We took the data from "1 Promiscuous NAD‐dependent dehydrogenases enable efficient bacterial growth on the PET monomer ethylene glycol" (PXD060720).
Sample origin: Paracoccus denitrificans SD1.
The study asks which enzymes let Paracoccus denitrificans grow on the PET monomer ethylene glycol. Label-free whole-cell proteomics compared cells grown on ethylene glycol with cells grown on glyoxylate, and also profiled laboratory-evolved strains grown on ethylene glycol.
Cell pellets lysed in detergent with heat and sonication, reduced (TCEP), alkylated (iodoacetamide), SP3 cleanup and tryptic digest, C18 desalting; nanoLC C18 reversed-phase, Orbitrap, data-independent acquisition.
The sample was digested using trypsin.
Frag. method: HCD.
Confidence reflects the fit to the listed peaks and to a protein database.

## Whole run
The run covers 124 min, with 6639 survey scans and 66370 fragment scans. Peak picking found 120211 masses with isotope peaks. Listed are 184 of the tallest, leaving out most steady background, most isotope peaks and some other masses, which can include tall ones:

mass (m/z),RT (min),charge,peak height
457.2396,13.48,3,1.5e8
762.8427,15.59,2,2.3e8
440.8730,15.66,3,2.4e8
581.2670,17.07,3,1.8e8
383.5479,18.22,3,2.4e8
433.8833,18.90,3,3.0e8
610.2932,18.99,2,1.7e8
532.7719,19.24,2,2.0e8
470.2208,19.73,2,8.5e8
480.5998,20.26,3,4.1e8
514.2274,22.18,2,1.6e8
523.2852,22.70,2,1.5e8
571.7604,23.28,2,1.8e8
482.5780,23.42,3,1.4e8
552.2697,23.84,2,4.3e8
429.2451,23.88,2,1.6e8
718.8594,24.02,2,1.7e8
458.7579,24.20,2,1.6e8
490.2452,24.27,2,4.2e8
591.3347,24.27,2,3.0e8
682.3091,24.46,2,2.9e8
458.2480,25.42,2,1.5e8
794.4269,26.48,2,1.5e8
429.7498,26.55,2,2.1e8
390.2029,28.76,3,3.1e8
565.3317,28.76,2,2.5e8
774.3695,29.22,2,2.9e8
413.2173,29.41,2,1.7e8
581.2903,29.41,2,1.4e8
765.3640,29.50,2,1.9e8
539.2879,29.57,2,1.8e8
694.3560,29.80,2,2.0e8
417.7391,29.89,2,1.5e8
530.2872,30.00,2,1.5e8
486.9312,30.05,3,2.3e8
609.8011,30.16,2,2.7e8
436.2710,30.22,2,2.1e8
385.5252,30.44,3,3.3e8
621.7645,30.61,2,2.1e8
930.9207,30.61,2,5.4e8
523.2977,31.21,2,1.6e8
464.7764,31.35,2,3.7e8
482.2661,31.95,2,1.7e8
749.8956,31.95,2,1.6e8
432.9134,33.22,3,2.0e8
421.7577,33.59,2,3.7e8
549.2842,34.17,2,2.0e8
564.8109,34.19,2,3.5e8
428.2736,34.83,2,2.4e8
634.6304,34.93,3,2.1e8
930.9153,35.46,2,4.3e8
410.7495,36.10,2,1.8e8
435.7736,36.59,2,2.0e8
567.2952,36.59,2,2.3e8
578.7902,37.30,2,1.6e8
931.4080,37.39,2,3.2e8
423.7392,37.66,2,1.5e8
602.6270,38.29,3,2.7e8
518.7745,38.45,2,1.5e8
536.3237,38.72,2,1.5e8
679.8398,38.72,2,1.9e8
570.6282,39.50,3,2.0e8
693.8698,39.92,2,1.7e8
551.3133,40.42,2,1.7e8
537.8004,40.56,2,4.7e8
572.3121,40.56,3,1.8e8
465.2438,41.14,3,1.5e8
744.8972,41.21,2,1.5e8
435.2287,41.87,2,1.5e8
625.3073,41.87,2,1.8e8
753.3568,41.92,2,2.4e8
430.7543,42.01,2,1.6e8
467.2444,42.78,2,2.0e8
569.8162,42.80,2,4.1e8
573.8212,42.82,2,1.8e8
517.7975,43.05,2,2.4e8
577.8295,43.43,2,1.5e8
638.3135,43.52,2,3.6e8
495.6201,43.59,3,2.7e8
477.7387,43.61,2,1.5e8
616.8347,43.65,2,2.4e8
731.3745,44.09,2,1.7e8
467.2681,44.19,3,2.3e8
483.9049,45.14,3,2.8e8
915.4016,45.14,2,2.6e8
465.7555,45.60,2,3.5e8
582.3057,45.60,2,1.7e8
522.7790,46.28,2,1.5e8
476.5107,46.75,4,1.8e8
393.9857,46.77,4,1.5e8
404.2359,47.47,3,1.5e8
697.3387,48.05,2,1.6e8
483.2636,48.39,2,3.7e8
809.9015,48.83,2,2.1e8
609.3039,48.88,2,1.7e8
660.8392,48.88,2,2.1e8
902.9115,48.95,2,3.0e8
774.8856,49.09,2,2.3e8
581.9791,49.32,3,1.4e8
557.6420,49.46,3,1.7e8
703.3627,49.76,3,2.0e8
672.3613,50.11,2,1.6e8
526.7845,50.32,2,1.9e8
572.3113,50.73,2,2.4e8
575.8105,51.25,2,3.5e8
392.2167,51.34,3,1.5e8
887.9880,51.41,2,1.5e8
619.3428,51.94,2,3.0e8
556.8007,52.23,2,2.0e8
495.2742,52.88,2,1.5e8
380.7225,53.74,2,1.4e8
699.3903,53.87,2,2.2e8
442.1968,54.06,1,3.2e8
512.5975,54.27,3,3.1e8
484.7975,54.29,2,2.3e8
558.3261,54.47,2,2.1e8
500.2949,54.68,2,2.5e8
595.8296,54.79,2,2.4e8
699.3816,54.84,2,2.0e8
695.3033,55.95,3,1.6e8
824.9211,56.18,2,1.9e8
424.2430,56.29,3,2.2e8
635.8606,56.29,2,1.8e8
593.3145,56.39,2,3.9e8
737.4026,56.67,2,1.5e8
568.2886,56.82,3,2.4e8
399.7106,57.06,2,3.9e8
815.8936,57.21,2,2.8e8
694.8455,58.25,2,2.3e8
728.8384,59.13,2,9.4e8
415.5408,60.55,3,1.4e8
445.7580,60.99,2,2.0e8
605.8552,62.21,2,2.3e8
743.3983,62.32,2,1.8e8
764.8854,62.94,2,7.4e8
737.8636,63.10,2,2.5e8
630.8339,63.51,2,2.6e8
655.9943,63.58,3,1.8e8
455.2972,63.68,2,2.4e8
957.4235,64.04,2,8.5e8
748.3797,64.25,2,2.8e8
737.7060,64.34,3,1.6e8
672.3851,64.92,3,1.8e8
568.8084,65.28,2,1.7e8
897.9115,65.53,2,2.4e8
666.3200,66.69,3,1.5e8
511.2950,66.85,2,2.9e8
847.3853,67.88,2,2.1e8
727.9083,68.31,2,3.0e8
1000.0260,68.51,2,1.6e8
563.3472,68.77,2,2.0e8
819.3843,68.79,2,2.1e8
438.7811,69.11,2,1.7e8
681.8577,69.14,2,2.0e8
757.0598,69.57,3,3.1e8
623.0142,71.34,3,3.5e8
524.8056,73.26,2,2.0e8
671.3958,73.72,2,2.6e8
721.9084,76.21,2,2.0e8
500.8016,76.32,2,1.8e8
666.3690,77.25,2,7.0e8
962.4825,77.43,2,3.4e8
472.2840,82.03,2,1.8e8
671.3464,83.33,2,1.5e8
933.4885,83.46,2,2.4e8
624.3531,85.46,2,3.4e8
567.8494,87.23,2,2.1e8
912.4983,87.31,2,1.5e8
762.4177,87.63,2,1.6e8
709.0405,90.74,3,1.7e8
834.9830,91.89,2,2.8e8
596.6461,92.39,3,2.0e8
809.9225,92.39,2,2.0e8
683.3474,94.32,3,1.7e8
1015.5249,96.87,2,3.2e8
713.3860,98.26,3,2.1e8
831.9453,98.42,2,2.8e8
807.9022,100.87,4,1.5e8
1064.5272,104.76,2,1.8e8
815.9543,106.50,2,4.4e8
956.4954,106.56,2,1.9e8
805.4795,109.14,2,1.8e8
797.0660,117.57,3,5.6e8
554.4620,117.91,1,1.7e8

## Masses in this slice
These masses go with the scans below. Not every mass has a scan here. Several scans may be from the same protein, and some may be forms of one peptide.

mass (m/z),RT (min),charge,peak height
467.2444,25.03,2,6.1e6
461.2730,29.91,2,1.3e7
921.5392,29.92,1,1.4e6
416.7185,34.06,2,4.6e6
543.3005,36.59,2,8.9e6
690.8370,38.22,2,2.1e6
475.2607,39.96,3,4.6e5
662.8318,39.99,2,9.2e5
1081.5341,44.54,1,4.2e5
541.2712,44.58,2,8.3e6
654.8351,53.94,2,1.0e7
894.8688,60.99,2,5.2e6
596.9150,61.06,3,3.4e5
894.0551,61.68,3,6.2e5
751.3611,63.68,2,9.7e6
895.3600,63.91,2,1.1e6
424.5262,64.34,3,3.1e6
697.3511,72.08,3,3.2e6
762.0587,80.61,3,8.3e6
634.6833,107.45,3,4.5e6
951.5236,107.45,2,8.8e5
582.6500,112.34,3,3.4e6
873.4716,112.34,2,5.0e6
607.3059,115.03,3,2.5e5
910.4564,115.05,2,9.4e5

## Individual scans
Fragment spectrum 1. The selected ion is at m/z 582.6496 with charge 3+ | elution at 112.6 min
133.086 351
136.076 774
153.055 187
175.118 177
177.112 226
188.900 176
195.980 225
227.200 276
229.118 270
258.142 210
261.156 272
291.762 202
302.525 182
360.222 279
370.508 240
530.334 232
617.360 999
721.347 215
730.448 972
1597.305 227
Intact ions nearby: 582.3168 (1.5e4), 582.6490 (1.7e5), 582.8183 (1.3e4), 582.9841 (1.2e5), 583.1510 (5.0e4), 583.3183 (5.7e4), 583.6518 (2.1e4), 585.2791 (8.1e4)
Peak annotations: y2 +NK 261.156 | y3 +V 360.222 | y5 +GL 530.334 | y6 +S 617.360 | y7 +L 730.448 | internal VE 229.118
ID: ETVEVVEMVLSGLVNK (0.90)

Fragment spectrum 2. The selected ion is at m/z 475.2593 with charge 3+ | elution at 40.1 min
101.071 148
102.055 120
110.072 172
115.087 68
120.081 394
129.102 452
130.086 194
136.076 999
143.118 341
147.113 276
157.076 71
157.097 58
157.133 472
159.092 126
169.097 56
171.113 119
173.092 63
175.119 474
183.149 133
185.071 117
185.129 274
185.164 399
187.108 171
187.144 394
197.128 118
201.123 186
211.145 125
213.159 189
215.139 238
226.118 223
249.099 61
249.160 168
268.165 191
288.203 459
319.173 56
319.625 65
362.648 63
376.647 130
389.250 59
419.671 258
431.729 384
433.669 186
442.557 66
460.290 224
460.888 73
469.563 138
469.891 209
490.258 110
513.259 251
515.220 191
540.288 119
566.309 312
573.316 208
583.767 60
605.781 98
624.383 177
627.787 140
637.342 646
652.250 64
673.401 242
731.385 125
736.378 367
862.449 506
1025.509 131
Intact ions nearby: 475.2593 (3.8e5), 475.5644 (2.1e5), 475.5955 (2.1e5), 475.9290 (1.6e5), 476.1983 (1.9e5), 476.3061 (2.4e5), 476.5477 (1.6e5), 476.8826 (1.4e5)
Peak annotations: y1 +R 175.119 | y2 +I 288.203 | y4 +HD 540.288 | y5 +P 637.342 | y5^2 319.173 | y7 +PQ 862.449 | y7^2 431.729 | y8 +Y 1025.509 | y8^2 513.259 | b2 +LA 185.129 | b3-H2O 268.165 | a2 157.133 | imm Q 101.071 | imm H 110.072 | imm Y 136.076
ID: LATIYPQPHDIR (0.99)

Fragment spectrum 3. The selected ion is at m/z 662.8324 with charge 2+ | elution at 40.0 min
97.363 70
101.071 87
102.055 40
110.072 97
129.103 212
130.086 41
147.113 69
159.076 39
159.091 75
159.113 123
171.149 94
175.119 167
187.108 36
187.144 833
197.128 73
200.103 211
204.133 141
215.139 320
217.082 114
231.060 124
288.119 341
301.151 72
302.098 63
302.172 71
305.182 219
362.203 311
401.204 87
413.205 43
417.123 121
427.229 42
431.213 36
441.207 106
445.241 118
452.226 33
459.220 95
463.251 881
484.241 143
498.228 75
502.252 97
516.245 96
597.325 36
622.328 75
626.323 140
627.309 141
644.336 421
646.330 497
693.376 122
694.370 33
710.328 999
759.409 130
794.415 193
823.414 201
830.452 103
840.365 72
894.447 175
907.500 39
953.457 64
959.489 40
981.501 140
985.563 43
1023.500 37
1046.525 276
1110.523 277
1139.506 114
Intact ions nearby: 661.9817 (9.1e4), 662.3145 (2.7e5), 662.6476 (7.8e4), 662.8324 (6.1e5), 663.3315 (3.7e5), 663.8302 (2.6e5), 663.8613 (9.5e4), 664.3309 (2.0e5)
Peak annotations: y1 +R 175.119 | y5 710.328 | y6 +L 823.414 | y7 +A 894.447 | y8 +E 1023.500 | y9 +S 1110.523 | b2 +TL 215.139 | b3 +S 302.172 | b4 +E 431.213 | b5 +A 502.252 | y5-CH4SO 646.330 | y7-CH4SO 830.452 | y8-CH4SO 959.489 | y9-CH4SO 1046.525 | b2-H2O 197.128 | b4-H2O 413.205 | b5-H2O 484.241 | b6-H2O 597.325 | b7-H2O 694.370 | a2 187.144 | internal SEA 288.119 | internal LSEA 401.204 | internal ALPY 445.241 | imm Q 101.071 | imm E 102.055
ID: TLSEALPYM[Oxidation]QR (0.99)

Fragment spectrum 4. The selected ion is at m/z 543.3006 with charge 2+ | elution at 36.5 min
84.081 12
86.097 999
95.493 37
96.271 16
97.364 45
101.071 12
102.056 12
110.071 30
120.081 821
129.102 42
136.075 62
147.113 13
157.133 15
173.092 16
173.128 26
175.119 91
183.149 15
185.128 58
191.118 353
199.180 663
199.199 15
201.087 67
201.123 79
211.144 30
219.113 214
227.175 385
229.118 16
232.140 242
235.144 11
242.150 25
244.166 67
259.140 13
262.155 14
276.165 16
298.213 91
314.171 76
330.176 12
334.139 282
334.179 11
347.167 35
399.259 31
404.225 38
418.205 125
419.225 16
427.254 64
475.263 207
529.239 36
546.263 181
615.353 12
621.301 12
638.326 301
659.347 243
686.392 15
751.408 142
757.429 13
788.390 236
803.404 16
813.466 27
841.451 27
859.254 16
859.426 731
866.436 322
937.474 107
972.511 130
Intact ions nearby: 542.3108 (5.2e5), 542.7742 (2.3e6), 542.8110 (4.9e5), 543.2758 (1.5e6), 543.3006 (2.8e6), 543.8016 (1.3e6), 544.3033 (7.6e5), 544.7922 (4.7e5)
Peak annotations: y1 +R 175.119 | y2 +G 232.140 | y3 +D 347.167 | y4 +A 418.205 | y5 +Q 546.263 | y6 +L 659.347 | y6^2 330.176 | y7 +E 788.390 | y8 +A 859.426 | y9 +L 972.511 | b2 +IL 227.175 | b3 +A 298.213 | b4 +E 427.254 | y5-NH3 529.239 | a2 199.180 | a4 399.259 | internal LA-CO 157.133 | internal AE-CO 173.092 | internal LA 185.128 | internal AE 201.087 | internal LQ 242.150 | internal LAE 314.171 | imm L/I 86.097 | imm Q 101.071 | imm E 102.056
ID: ILAELQADGR (0.99)
Probably co-isolated: FADLYAQTR (2+, m/z 542.78): b2 219.113 | y2 276.165 | b3 334.139 | y3 404.225 | y4 475.263 | y5 638.326 | y6 751.408 | y7 866.436 | y8 937.474

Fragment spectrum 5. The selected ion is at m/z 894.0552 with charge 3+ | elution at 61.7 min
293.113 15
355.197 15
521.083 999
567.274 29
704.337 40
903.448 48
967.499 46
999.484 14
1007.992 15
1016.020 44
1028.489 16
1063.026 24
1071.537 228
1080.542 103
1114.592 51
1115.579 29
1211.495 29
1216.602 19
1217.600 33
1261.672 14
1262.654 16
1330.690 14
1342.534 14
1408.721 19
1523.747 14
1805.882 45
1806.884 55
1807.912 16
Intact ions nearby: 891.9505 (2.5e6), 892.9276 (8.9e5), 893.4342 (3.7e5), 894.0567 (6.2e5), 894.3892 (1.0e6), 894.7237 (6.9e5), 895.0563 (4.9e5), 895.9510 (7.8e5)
Peak annotations: none made
ID: no confident match

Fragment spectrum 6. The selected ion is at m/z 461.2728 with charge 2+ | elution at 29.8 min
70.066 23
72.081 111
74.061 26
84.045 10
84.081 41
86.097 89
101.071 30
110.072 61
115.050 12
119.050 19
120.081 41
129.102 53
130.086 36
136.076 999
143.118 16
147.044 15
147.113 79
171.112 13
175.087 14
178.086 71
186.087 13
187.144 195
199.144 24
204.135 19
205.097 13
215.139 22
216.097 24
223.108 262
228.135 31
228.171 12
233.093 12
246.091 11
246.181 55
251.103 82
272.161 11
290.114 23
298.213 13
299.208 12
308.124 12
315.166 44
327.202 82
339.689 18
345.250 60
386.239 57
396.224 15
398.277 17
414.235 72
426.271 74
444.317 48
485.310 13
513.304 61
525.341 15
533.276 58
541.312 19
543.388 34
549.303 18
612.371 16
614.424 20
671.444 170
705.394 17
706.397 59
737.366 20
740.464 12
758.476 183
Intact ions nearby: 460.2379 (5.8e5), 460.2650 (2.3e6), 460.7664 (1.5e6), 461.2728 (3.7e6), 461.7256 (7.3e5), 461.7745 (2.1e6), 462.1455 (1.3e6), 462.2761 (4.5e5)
Peak annotations: y1 +K 147.113 | y2 +V 246.181 | y3 +V 345.250 | y4 +V 444.317 | y5 +V 543.388 | y6 +A 614.424 | y7 +G 671.444 | y8 +S 758.476 | b2 +YS 251.103 | b3 +G 308.124 | y1-H2O 129.102 | y1-NH3 130.086 | y2-H2O 228.171 | y8-H2O 740.464 | b2-H2O 233.093 | b3-H2O 290.114 | a2 223.108 | internal AV-CO 143.118 | internal AV 171.112 | internal VV 199.144 | internal SGA 216.097 | internal GAV 228.135 | internal VVV 298.213 | internal SGAV 315.166 | internal GAVV 327.202 | imm V 72.081 | imm K-NH3 84.081 | imm Y 136.076
ID: YSGAVVVVK (0.99)
Probably co-isolated: TLGVYPAAK (2+, m/z 460.26): b2 215.139 | b3 272.161 | y4 386.239 | y5 549.303 | y7 705.394

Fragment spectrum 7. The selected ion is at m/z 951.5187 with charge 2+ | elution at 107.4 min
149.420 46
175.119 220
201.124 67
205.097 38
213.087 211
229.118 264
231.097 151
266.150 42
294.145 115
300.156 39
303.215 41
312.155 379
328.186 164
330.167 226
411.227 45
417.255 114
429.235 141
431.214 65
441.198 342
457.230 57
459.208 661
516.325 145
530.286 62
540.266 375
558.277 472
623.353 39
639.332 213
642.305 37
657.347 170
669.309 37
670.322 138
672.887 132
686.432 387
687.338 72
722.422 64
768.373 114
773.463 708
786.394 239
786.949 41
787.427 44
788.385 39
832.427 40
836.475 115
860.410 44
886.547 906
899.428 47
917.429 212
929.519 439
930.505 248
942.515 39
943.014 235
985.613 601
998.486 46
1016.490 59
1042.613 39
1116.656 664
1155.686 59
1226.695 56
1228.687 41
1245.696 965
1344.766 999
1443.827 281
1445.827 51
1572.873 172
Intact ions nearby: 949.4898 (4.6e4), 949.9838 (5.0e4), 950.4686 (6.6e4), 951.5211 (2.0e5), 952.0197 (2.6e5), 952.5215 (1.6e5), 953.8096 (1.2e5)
Relative to scan 1, this peptide measures about 156.10 Da heavier. Moved by the same mass: scan 1's y2 to 417.255 (y3 here), y3 to 516.325 (y4 here), y5 to 686.432 (y6 here), y6 to 773.463 (y7 here), y7 to 886.547 (y8 here).
Peak annotations: y1 +R 175.119 | y2 +K 303.215 | y3 +N 417.255 | y4 +V 516.325 | y6 +GL 686.432 | y7 +S 773.463 | y8 +L 886.547 | y9 +V 985.613 | y10 +M 1116.656 | y11 +E 1245.696 | y11^2 623.353 | y12 +V 1344.766 | y12^2 672.887 | y13 +V 1443.827 | y13^2 722.422 | y14 +E 1572.873 | y14^2 786.949 | y15^2 +V 836.475 | b2 +ET 231.097 | b3 +V 330.167 | b4 +E 459.208 | b5 +V 558.277 | b6 +V 657.347 | b7 +E 786.394 | b8 +M 917.429 | b9 +V 1016.490 | b2-H2O 213.087 | b3-H2O 312.155 | b4-H2O 441.198 | b5-H2O 540.266 | b6-H2O 639.332 | b7-H2O 768.373 | b8-H2O 899.428 | b9-H2O 998.486 | a4 431.214 | a5 530.286 | precursor-H2O^2 942.515 | precursor-NH3^2 943.014 | internal TV 201.124 | internal VE 229.118 | internal VEV 328.186 | internal TVEV 429.235 | internal EVVE 457.230
ID: ETVEVVEMVLSGLVNKR (0.99)

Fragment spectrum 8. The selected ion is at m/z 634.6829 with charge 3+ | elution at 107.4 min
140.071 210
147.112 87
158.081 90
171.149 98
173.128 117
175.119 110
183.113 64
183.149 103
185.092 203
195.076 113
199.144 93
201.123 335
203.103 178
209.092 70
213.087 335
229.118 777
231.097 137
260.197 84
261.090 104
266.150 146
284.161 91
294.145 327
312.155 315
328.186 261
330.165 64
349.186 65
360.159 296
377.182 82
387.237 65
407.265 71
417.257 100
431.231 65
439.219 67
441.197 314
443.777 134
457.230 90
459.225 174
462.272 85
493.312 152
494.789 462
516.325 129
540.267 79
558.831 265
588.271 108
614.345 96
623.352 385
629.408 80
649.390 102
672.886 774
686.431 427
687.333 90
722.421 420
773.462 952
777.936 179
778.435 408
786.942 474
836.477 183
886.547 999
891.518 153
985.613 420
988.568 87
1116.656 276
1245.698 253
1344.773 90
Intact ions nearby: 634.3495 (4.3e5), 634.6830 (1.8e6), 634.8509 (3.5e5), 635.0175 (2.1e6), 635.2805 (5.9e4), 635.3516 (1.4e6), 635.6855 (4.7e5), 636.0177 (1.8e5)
The same neutral mass as scan 7, in a different charge state and at about the same time. The peaks in common include scan 7's y10, y11, y11^2, y12, y12^2, y13^2, y14^2 and y15^2.
Peak annotations: y1 +R 175.119 | y3 +NK 417.257 | y4 +V 516.325 | y5 +L 629.408 | y6 +G 686.431 | y7 +S 773.462 | y7^2 387.237 | y8 +L 886.547 | y8^2 443.777 | y9 +V 985.613 | y9^2 493.312 | y10 +M 1116.656 | y10^2 558.831 | y11 +E 1245.698 | y11^2 623.352 | y12 +V 1344.773 | y12^2 672.886 | y13^2 +V 722.421 | y14^2 +E 786.942 | y15^2 +V 836.477 | b2 +ET 231.097 | b3 +V 330.165 | y11-H2O^2 614.345 | y14-H2O^2 777.936 | y14-NH3^2 778.435 | b2-H2O 213.087 | b3-H2O 312.155 | b4-H2O 441.197 | b5-H2O 540.267 | a2 203.103 | internal VV-CO 171.149 | internal TV-CO 173.128 | internal TV-H2O 183.113 | internal VV 199.144 | internal TV 201.123 | internal VE 229.118 | internal EM 261.090 | internal VEV 328.186 | internal VEM 360.159 | internal MVLS 431.231 | internal EVVE 457.230 | internal VVEM 459.225
ID: ETVEVVEMVLSGLVNKR (0.99)

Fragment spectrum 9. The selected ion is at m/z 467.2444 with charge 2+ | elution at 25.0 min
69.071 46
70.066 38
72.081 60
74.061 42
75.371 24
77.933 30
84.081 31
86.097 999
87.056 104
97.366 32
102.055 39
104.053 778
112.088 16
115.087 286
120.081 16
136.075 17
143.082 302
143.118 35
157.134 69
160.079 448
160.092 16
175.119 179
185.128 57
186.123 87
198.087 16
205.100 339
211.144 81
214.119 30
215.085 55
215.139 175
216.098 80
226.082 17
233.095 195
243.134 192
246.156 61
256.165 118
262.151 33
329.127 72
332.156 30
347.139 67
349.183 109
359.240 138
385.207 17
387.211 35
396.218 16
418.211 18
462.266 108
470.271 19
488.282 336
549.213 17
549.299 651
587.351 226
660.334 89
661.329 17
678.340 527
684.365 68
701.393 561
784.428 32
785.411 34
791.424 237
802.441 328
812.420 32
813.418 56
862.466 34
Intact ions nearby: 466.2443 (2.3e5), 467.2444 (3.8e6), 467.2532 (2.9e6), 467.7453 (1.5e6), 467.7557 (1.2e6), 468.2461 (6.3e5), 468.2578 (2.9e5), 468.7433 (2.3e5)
Peak annotations: y1 +R 175.119 | y2 +A 246.156 | y3 +L 359.240 | y4 +E 488.282 | y5 +V 587.351 | y6 +N 701.393 | y7 +T 802.441 | b2 +MT 233.095 | b3 +N 347.139 | y4-H2O 470.271 | y6-NH3 684.365 | y7-H2O 784.428 | y7-NH3 785.411 | b2-H2O 215.085 | b3-H2O 329.127 | a2 205.100 | internal LA-CO 157.134 | internal LA 185.128 | internal NV-CO 186.123 | internal TN-H2O 198.087 | internal NV 214.119 | internal EL-CO 215.139 | internal TN 216.098 | internal EL 243.134 | imm V 72.081 | imm T 74.061 | imm L/I 86.097 | imm N 87.056 | imm E 102.055 | imm M 104.053 | imm R-NH3 112.088
ID: MTNVELAR (0.99)
Probably co-isolated: AALESLSSR (2+, m/z 467.25): b2 143.082 | b3 256.165 | y2 262.151 | y3 349.183 | b4 385.207 | y4 462.266 | y5 549.299 | y6 678.340 | y7 791.424 | y8 862.466

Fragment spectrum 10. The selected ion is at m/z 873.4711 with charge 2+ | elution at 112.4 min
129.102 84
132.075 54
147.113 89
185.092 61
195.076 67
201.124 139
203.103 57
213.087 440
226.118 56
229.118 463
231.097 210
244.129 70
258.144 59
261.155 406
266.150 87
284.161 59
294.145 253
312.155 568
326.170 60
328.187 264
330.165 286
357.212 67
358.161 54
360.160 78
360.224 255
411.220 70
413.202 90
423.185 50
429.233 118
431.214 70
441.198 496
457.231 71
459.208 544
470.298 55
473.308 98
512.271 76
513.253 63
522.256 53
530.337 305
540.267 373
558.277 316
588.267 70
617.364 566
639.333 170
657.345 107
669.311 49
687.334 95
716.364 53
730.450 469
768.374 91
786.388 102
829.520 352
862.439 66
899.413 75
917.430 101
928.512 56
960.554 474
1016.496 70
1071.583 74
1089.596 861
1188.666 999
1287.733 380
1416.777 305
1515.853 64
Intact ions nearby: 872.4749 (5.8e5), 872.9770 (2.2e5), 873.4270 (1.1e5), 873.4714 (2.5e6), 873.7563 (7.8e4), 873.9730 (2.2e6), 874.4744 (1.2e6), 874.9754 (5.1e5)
Same neutral mass as scan 1, in a different charge state and at about the same time. Shared peaks include that scan's y2, y3, y6 and y7.
Peak annotations: y1 +K 147.113 | y2 +N 261.155 | y3 +V 360.224 | y4 +L 473.308 | y6 +SG 617.364 | y7 +L 730.450 | y8 +V 829.520 | y9 +M 960.554 | y10 +E 1089.596 | y11 +V 1188.666 | y12 +V 1287.733 | y13 +E 1416.777 | y14 +V 1515.853 | b2 +ET 231.097 | b3 +V 330.165 | b4 +E 459.208 | b5 +V 558.277 | b6 +V 657.345 | b7 +E 786.388 | b8 +M 917.430 | b9 +V 1016.496 | y1-H2O 129.102 | y2-NH3 244.129 | y10-H2O 1071.583 | b2-H2O 213.087 | b3-H2O 312.155 | b4-H2O 441.198 | b5-H2O 540.267 | b6-H2O 639.333 | b7-H2O 768.374 | b8-H2O 899.413 | a2 203.103 | a4 431.214 | internal TV 201.124 | internal VE 229.118 | internal LSG 258.144 | internal VEV 328.187 | internal VLSG 357.212 | internal VEM 360.160 | internal TVEV 429.233 | internal EVVE 457.231
ID: ETVEVVEMVLSGLVNK (0.99)

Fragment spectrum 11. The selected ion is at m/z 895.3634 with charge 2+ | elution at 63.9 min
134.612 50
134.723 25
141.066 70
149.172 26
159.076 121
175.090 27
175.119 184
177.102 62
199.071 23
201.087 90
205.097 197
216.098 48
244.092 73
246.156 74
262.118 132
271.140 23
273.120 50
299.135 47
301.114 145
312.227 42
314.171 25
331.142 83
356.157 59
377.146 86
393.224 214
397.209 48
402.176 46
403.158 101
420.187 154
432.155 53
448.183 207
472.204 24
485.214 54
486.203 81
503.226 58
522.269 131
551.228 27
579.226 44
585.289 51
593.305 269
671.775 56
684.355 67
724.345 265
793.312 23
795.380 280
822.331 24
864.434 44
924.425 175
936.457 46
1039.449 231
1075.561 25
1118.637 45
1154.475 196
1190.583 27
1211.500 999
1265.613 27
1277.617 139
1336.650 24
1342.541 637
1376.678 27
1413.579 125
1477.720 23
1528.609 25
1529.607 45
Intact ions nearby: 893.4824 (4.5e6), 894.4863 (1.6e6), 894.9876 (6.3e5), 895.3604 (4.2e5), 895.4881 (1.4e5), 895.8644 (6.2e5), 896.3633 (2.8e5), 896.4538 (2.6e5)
Peak annotations: y1 +R 175.119 | y2 +A 246.156 | y3 +F 393.224 | y4 +E 522.269 | y5 +A 593.305 | y6 +M 724.345 | y7 +A 795.380 | y8 +E 924.425 | y9 +D 1039.449 | y10 +D 1154.475 | y11 +G 1211.500 | y12 +M 1342.541 | y12^2 671.775 | y13 +A 1413.579 | y14 +N[Deamidated] 1528.609 | y15^2 +G 793.312 | b2 +FG 205.097 | b3 +G 262.118 | b4 +N[Deamidated] 377.146 | b5 +A 448.183 | b6 +M 579.226 | a2 177.102 | a5 420.187 | a6 551.228 | internal EA 201.087 | internal GN[Deamidated]A 244.092 | internal GGN[Deamidated]A 301.114 | y14 13C 1529.607
ID: FGGN[Deamidated]AMGDDEAMAEFAR (0.99)

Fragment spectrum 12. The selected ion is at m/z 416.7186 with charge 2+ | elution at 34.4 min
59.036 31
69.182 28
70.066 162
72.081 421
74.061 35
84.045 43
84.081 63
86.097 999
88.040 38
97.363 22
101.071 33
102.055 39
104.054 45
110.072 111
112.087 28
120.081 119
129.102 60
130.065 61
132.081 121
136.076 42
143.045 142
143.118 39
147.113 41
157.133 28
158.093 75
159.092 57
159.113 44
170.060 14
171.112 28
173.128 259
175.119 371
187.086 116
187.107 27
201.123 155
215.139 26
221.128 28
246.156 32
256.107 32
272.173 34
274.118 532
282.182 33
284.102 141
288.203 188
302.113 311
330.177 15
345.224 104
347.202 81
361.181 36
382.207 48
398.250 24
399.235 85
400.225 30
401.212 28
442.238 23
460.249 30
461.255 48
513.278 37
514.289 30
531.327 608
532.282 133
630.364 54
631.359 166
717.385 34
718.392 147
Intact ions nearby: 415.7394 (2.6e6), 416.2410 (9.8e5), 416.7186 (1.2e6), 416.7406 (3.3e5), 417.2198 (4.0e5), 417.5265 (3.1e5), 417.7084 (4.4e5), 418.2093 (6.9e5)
Peak annotations: y1 +R 175.119 | y2 +A 246.156 | y3 +T 347.202 | y5 +IA 531.327 | b2 +DW 302.113 | y1-NH3 158.093 | y3-NH3 330.177 | y4-NH3 401.212 | b2-H2O 284.102 | a1 88.040 | a2 274.118 | imm T 74.061 | imm L/I 86.097 | imm R-NH3 112.087 | imm W 159.092
ID: DWIATAR (0.85); other (0.15)

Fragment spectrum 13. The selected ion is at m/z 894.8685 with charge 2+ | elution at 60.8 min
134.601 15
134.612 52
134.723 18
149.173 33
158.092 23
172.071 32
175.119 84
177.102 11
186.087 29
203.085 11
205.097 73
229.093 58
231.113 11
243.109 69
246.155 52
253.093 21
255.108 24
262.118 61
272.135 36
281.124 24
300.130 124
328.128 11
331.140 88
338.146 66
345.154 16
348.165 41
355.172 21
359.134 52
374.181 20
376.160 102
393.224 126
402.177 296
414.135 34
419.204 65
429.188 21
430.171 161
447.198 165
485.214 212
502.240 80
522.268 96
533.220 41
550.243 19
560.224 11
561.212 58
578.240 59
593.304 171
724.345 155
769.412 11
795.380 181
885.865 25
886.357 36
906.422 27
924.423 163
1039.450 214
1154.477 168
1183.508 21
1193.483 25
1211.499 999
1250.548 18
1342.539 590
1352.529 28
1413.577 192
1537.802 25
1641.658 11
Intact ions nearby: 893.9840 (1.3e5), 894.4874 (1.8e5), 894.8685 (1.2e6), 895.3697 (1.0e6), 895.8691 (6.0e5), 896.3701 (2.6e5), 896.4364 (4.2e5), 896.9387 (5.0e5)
Against scan 11, this peptide measures about 0.99 Da lighter. Recurring here: scan 11's y6, y7, y8, y9, y10, y11, y12 and y13. Moved by the same mass: scan 11's b4 to 376.160, b5 to 447.198, b6 to 578.240.
Peak annotations: y1 +R 175.119 | y2 +A 246.155 | y3 +F 393.224 | y4 +E 522.268 | y5 +A 593.304 | y6 +M 724.345 | y7 +A 795.380 | y8 +E 924.423 | y9 +D 1039.450 | y10 +D 1154.477 | y11 +G 1211.499 | y12 +M 1342.539 | y13 +A 1413.577 | y16 +GGN 1641.658 | b2 +FG 205.097 | b3 +G 262.118 | b4 +N 376.160 | b5 +A 447.198 | b6 +M 578.240 | y1-NH3 158.092 | y11-H2O 1193.483 | b4-NH3 359.134 | b5-H2O 429.188 | b5-NH3 430.171 | b6-H2O 560.224 | b6-NH3 561.212 | a2 177.102 | a4 348.165 | a5 419.204 | a6 550.243 | precursor-H2O^2 885.865 | precursor-NH3^2 886.357 | internal GN 172.071 | internal NA 186.087 | internal AM 203.085 | internal GGN 229.093 | internal GNA 243.109 | internal GGNA 300.130
ID: FGGNAMGDDEAMAEFAR (0.99)

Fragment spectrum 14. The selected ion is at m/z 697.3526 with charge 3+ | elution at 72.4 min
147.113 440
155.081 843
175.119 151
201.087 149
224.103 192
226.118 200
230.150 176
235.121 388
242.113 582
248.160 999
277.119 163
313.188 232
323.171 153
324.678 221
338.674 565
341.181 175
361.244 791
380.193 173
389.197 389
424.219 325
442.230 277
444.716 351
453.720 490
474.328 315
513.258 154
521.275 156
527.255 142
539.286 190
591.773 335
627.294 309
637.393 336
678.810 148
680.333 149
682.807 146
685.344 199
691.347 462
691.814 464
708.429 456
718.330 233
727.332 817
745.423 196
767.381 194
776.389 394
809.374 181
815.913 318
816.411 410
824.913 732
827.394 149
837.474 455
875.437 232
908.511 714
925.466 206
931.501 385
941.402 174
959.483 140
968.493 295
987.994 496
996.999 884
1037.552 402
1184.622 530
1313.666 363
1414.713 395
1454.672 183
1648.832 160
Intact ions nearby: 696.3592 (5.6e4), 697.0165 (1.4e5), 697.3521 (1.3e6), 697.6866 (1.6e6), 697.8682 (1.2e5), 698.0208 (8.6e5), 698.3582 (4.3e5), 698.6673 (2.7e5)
Peak annotations: none made
ID: no peptide assigned

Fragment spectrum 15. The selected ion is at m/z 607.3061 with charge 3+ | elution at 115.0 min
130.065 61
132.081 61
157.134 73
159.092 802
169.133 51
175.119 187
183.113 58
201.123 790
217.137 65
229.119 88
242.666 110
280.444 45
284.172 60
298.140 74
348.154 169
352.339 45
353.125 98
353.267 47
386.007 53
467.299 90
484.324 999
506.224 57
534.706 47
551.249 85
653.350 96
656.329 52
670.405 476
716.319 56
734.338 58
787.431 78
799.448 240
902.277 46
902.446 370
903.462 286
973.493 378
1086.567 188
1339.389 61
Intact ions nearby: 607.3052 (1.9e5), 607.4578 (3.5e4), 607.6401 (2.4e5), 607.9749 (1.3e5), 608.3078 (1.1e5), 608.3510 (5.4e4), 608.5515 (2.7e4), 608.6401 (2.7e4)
Peak annotations: y1 +R 175.119 | y4 +PLV 484.324 | y4^2 242.666 | y5 +W 670.405 | y6 +E 799.448 | y7 +C 902.446 | y8 +A 973.493 | y9 +L 1086.567 | b2 +DL 229.119 | b7 734.338 | y4-NH3 467.299 | b3-H2O 298.140 | b7-H2O 716.319 | a2 201.123 | internal AFE 348.154 | imm W 159.092
ID: DLSAFEALACEWPLVR (0.90)

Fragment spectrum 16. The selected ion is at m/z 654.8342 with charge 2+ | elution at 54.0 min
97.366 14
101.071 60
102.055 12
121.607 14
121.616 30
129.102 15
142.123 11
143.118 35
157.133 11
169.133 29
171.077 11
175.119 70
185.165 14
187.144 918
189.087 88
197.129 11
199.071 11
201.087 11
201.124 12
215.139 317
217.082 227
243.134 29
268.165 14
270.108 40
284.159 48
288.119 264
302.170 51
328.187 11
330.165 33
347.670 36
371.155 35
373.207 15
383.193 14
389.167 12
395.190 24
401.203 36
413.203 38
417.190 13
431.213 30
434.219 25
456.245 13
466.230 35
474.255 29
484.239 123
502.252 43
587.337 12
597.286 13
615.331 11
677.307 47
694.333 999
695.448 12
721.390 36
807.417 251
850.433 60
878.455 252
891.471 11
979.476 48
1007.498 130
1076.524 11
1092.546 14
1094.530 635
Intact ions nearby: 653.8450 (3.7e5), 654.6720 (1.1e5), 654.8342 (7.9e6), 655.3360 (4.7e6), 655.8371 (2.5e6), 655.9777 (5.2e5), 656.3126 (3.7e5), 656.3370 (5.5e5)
Relative to scan 3, this peptide measures about 16.00 Da lighter. Shared peaks include scan 3's b2, b3, b4, b5 and y1. Moved by the same mass: that scan's y5 to 694.333, y6 to 807.417, y7 to 878.455, y8 to 1007.498, y9 to 1094.530.
Peak annotations: y1 +R 175.119 | y3 +MQ 434.219 | y4 +Y 597.286 | y5 +P 694.333 | y5^2 347.670 | y6 +L 807.417 | y7 +A 878.455 | y8 +E 1007.498 | y9 +S 1094.530 | b2 +TL 215.139 | b3 +S 302.170 | b4 +E 431.213 | b5 +A 502.252 | b6 +L 615.331 | y3-NH3 417.190 | y5-NH3 677.307 | y9-H2O 1076.524 | b2-H2O 197.129 | b3-H2O 284.159 | b4-H2O 413.203 | b5-H2O 484.239 | a2 187.144 | a5 474.255 | a6 587.337 | internal SE-CO 189.087 | internal SE-H2O 199.071 | internal EA 201.087 | internal LS 201.124 | internal SE 217.082 | internal SEA-H2O 270.108 | internal SEA 288.119 | internal LSE 330.165 | internal LSEA 401.203 | imm Q 101.071 | imm E 102.055
ID: TLSEALPYMQR (0.99)

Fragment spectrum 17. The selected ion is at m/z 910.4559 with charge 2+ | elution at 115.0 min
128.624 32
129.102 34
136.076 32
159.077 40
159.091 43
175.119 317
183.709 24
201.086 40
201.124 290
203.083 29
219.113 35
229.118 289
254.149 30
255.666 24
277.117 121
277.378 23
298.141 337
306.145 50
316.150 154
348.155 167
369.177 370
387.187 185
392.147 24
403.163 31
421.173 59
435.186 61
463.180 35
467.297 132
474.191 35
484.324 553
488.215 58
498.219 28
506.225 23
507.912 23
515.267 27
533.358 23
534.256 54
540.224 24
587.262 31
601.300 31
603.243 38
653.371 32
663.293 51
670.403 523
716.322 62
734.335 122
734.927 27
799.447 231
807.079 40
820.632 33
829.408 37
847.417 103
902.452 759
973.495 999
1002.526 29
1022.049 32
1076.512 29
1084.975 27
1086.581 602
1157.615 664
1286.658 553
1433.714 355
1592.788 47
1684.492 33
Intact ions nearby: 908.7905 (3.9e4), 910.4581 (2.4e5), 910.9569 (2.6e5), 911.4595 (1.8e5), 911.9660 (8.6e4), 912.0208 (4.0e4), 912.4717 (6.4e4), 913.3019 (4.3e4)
Same neutral mass as scan 15, in a different charge state and at about the same time. Shared peaks include that scan's b7, y1, y4, y5, y6, y7, y8 and y9.
Peak annotations: y1 +R 175.119 | y4 +PLV 484.324 | y5 +W 670.403 | y6 +E 799.447 | y7 +C 902.452 | y8 +A 973.495 | y9 +L 1086.581 | y10 +A 1157.615 | y11 +E 1286.658 | y12 +F 1433.714 | b2 +DL 229.118 | b3 +S 316.150 | b4 +A 387.187 | b5 +F 534.256 | b6 +E 663.293 | b7 +A 734.335 | b8 +L 847.417 | y4-NH3 467.297 | y5-NH3 653.371 | b3-H2O 298.141 | b4-H2O 369.177 | b7-H2O 716.322 | b8-H2O 829.408 | a2 201.124 | internal SA 159.077 | internal EA 201.086 | internal AF 219.113 | internal FE 277.117 | internal SAF 306.145 | internal AFE 348.155 | internal SAFE 435.186 | imm W 159.091
ID: DLSAFEALACEWPLVR (0.90)

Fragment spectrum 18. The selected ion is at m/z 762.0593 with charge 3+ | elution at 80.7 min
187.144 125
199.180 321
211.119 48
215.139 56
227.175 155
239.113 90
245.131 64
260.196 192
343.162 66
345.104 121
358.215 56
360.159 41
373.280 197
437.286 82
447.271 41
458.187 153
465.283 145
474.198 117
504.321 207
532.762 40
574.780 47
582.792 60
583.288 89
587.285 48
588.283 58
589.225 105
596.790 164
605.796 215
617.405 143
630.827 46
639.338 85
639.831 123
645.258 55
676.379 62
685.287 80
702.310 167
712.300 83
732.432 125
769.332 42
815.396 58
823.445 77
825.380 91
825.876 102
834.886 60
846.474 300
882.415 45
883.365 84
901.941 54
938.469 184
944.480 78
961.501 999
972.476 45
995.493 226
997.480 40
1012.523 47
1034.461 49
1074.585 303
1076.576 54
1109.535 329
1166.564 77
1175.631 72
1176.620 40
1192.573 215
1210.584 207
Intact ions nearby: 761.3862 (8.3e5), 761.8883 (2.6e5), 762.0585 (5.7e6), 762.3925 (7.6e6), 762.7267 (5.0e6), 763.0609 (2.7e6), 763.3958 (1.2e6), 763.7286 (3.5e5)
Peak annotations: none made
ID: none found

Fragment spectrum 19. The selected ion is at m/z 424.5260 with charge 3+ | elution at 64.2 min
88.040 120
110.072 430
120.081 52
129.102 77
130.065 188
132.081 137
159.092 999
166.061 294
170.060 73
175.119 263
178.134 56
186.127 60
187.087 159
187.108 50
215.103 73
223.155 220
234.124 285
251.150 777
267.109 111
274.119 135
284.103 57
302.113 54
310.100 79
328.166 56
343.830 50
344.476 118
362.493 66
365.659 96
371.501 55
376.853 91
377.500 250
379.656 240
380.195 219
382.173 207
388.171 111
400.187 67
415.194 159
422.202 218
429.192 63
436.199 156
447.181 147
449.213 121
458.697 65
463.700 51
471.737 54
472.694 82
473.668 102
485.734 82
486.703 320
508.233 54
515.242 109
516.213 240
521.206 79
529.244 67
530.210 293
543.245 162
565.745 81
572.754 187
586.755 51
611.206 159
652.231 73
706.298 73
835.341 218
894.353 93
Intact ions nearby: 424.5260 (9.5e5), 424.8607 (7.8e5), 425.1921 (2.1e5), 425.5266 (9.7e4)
Peak annotations: none made
ID: none found

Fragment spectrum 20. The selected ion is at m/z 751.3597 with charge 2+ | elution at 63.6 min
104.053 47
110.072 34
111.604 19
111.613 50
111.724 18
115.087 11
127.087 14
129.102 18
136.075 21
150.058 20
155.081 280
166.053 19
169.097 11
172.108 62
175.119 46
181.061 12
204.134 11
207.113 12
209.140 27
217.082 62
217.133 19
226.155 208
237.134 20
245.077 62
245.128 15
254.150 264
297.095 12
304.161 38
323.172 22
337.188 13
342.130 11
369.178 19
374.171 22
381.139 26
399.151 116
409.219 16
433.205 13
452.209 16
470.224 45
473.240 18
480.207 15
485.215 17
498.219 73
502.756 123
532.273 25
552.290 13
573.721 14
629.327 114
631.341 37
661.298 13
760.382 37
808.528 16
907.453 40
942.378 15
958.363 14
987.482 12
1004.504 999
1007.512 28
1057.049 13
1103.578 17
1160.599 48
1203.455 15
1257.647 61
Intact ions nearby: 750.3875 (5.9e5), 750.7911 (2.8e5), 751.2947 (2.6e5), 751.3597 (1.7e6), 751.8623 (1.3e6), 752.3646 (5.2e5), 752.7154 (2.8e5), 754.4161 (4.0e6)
Peak annotations: y1 +R 175.119 | y2 +E 304.161 | y3 +E 433.205 | y4 +V 532.273 | y5 +V 631.341 | y6 +E 760.382 | y7 +F 907.453 | y8 +P 1004.504 | y8^2 502.756 | y9 +V 1103.578 | y9^2 552.290 | y10 +G 1160.599 | y11 +P 1257.647 | y11^2 629.327 | b2 +DE 245.077 | b3 +P 342.130 | b4 +G 399.151 | b5 +V 498.219 | y8-NH3 987.482 | b4-H2O 381.139 | b5-H2O 480.207 | a2 217.082 | a5 470.224 | internal PG-CO 127.087 | internal PG 155.081 | internal PF-CO 217.133 | internal PF 245.128 | internal PGV 254.150 | internal PFE 374.171 | internal VPFE 473.240
ID: DEPGVPFEVVEER (0.99)

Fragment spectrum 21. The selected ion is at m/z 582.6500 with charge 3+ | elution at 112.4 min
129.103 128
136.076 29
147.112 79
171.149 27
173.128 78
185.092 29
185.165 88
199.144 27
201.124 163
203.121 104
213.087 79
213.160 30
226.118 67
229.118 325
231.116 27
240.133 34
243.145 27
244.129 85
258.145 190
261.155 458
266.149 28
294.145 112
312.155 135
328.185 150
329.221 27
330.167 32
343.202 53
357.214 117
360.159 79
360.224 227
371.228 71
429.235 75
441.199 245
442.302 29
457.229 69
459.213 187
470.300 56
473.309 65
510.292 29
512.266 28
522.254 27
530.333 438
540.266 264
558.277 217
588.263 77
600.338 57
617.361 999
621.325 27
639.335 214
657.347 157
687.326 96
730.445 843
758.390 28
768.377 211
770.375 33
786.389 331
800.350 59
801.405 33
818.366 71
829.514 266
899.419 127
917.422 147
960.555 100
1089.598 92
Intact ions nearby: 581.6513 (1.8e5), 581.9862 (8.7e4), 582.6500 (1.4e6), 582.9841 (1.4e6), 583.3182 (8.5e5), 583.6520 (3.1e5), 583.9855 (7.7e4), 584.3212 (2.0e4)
The same neutral mass as scan 10, in a different charge state and at about the same time. Shared peaks include scan 10's y2, y3, y4, y6, y7, y8, y9 and y10.
Peak annotations: y1 +K 147.112 | y2 +N 261.155 | y3 +V 360.224 | y4 +L 473.309 | y5 +G 530.333 | y6 +S 617.361 | y7 +L 730.445 | y8 +V 829.514 | y9 +M 960.555 | y10 +E 1089.598 | b3 +ETV 330.167 | b4 +E 459.213 | b5 +V 558.277 | b6 +V 657.347 | b7 +E 786.389 | b8 +M 917.422 | y1-H2O 129.103 | y2-H2O 243.145 | y2-NH3 244.129 | y6-NH3 600.338 | y7-NH3^2 357.214 | b2-H2O 213.087 | b3-H2O 312.155 | b4-H2O 441.199 | b5-H2O 540.266 | b6-H2O 639.335 | b7-H2O 768.377 | b8-H2O 899.419 | a7 758.390 | internal VV-CO 171.149 | internal TV-CO 173.128 | internal VL-CO 185.165 | internal VV 199.144 | internal TV 201.124 | internal MV-CO 203.121 | internal VL 213.160 | internal VE 229.118 | internal MV 231.116 | internal LSG-H2O 240.133 | internal LSG 258.145 | internal VEV 328.185 | internal VEM 360.159 | internal LSGL 371.228 | internal TVEV 429.235 | internal EVVE 457.229
ID: ETVEVVEMVLSGLVNK (0.99)

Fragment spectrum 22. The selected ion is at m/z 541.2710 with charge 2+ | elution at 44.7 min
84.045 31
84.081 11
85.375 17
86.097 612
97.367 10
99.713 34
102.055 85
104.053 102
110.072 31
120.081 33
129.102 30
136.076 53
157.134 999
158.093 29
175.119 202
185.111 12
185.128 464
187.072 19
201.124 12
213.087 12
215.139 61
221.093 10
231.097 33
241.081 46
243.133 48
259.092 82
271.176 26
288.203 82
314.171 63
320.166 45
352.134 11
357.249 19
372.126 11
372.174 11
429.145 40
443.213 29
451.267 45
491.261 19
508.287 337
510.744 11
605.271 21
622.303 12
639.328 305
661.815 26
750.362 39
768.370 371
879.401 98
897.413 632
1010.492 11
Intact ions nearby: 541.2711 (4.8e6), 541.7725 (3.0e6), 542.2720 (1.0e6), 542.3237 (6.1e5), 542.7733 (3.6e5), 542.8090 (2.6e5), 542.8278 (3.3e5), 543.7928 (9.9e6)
Peak annotations: y1 +R 175.119 | y2 +I 288.203 | y3 +Y 451.267 | y4 +G 508.287 | y5 +M 639.328 | y5^2 320.166 | y6 +E 768.370 | y7 +E 897.413 | y8 +L 1010.492 | b2 +AL 185.128 | b3 +E 314.171 | b4 +E 443.213 | y1-NH3 158.093 | y2-NH3 271.176 | y4-NH3 491.261 | y5-NH3 622.303 | y6-H2O 750.362 | y7-H2O 879.401 | a2 157.134 | internal LE-CO 215.139 | internal GY 221.093 | internal EE-CO 231.097 | internal EE-H2O 241.081 | internal LE 243.133 | internal EE 259.092 | internal MGY 352.134 | internal LEE 372.174 | imm E-H2O 84.045 | imm L/I 86.097 | imm E 102.055 | imm M 104.053 | imm Y 136.076
ID: ALEEMGYIR (0.99)

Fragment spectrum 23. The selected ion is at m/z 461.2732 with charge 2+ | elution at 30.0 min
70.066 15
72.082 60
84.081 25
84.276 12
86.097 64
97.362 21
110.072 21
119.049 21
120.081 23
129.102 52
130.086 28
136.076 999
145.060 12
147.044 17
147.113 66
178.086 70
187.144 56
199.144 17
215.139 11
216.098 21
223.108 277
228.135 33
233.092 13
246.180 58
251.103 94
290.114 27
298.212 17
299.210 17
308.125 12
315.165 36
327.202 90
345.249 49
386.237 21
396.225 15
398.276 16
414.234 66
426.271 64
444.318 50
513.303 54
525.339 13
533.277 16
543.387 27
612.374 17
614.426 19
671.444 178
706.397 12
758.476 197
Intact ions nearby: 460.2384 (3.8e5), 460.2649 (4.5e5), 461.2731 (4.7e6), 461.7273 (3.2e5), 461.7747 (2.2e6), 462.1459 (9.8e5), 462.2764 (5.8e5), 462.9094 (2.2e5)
Same precursor as scan 6 and at about the same time. The peaks in common include that scan's y1, y2, y3, y4, y5, y6, y7 and y8.
Peak annotations: y1 +K 147.113 | y2 +V 246.180 | y3 +V 345.249 | y4 +V 444.318 | y5 +V 543.387 | y6 +A 614.426 | y7 +G 671.444 | y8 +S 758.476 | b2 +YS 251.103 | b3 +G 308.125 | y1-H2O 129.102 | y1-NH3 130.086 | b2-H2O 233.092 | b3-H2O 290.114 | a2 223.108 | internal SG 145.060 | internal VV 199.144 | internal SGA 216.098 | internal GAV 228.135 | internal VVV 298.212 | internal SGAV 315.165 | internal GAVV 327.202 | imm V 72.082 | imm K-NH3 84.081 | imm Y 136.076
ID: YSGAVVVVK (0.99)

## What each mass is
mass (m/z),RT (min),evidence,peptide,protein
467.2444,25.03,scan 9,MTNVELAR,"Transcriptional regulator, AsnC family (A1B457)"
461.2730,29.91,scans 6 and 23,YSGAVVVVK,argB
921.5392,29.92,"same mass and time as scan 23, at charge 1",YSGAVVVVK,argB
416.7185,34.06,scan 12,DWIATAR,argB
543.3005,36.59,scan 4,ILAELQADGR,"Transcriptional regulator, AsnC family (A1B457)"
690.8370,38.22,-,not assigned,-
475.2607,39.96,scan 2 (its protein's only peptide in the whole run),LATIYPQPHDIR,5-formyltetrahydrofolate cyclo-ligase (A1BBF7) (rests on one peptide)
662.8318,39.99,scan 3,TLSEALPYM[Oxidation]QR,argB
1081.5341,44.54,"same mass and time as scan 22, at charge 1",ALEEMGYIR,"Transcriptional regulator, AsnC family (A1B457)"
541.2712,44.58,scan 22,ALEEMGYIR,"Transcriptional regulator, AsnC family (A1B457)"
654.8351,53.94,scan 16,TLSEALPYMQR,argB
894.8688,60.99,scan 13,FGGNAMGDDEAMAEFAR,argB
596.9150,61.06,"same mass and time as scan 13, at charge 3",FGGNAMGDDEAMAEFAR,argB
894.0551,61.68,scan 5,not assigned,-
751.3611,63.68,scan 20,DEPGVPFEVVEER,"Transcriptional regulator, AsnC family (A1B457)"
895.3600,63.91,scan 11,FGGN[Deamidated]AMGDDEAMAEFAR,argB
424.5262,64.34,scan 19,not assigned,-
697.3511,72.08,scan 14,not assigned,-
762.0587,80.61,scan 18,not assigned,-
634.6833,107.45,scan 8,ETVEVVEMVLSGLVNKR,argB
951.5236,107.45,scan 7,ETVEVVEMVLSGLVNKR,argB
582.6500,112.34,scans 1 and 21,ETVEVVEMVLSGLVNK,argB
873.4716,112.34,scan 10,ETVEVVEMVLSGLVNK,argB
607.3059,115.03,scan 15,DLSAFEALACEWPLVR,"Transcriptional regulator, AsnC family (A1B457)"
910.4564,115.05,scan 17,DLSAFEALACEWPLVR,"Transcriptional regulator, AsnC family (A1B457)"

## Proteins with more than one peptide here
- Scans 1, 3, 6, 7, 8, 10, 11, 12, 13, 16, 21 and 23: 6 peptides of Acetylglutamate kinase (argB, A1B0E7). These scans cover residues 9-52 and 97-113 of its 304 residues.
- Scans 4, 9, 15, 17, 20 and 22: 5 peptides of Transcriptional regulator, AsnC family (Pden_2209, A1B457). These scans cover residues 13-30, 45-53, 83-98 and 149-161 of its 166 residues.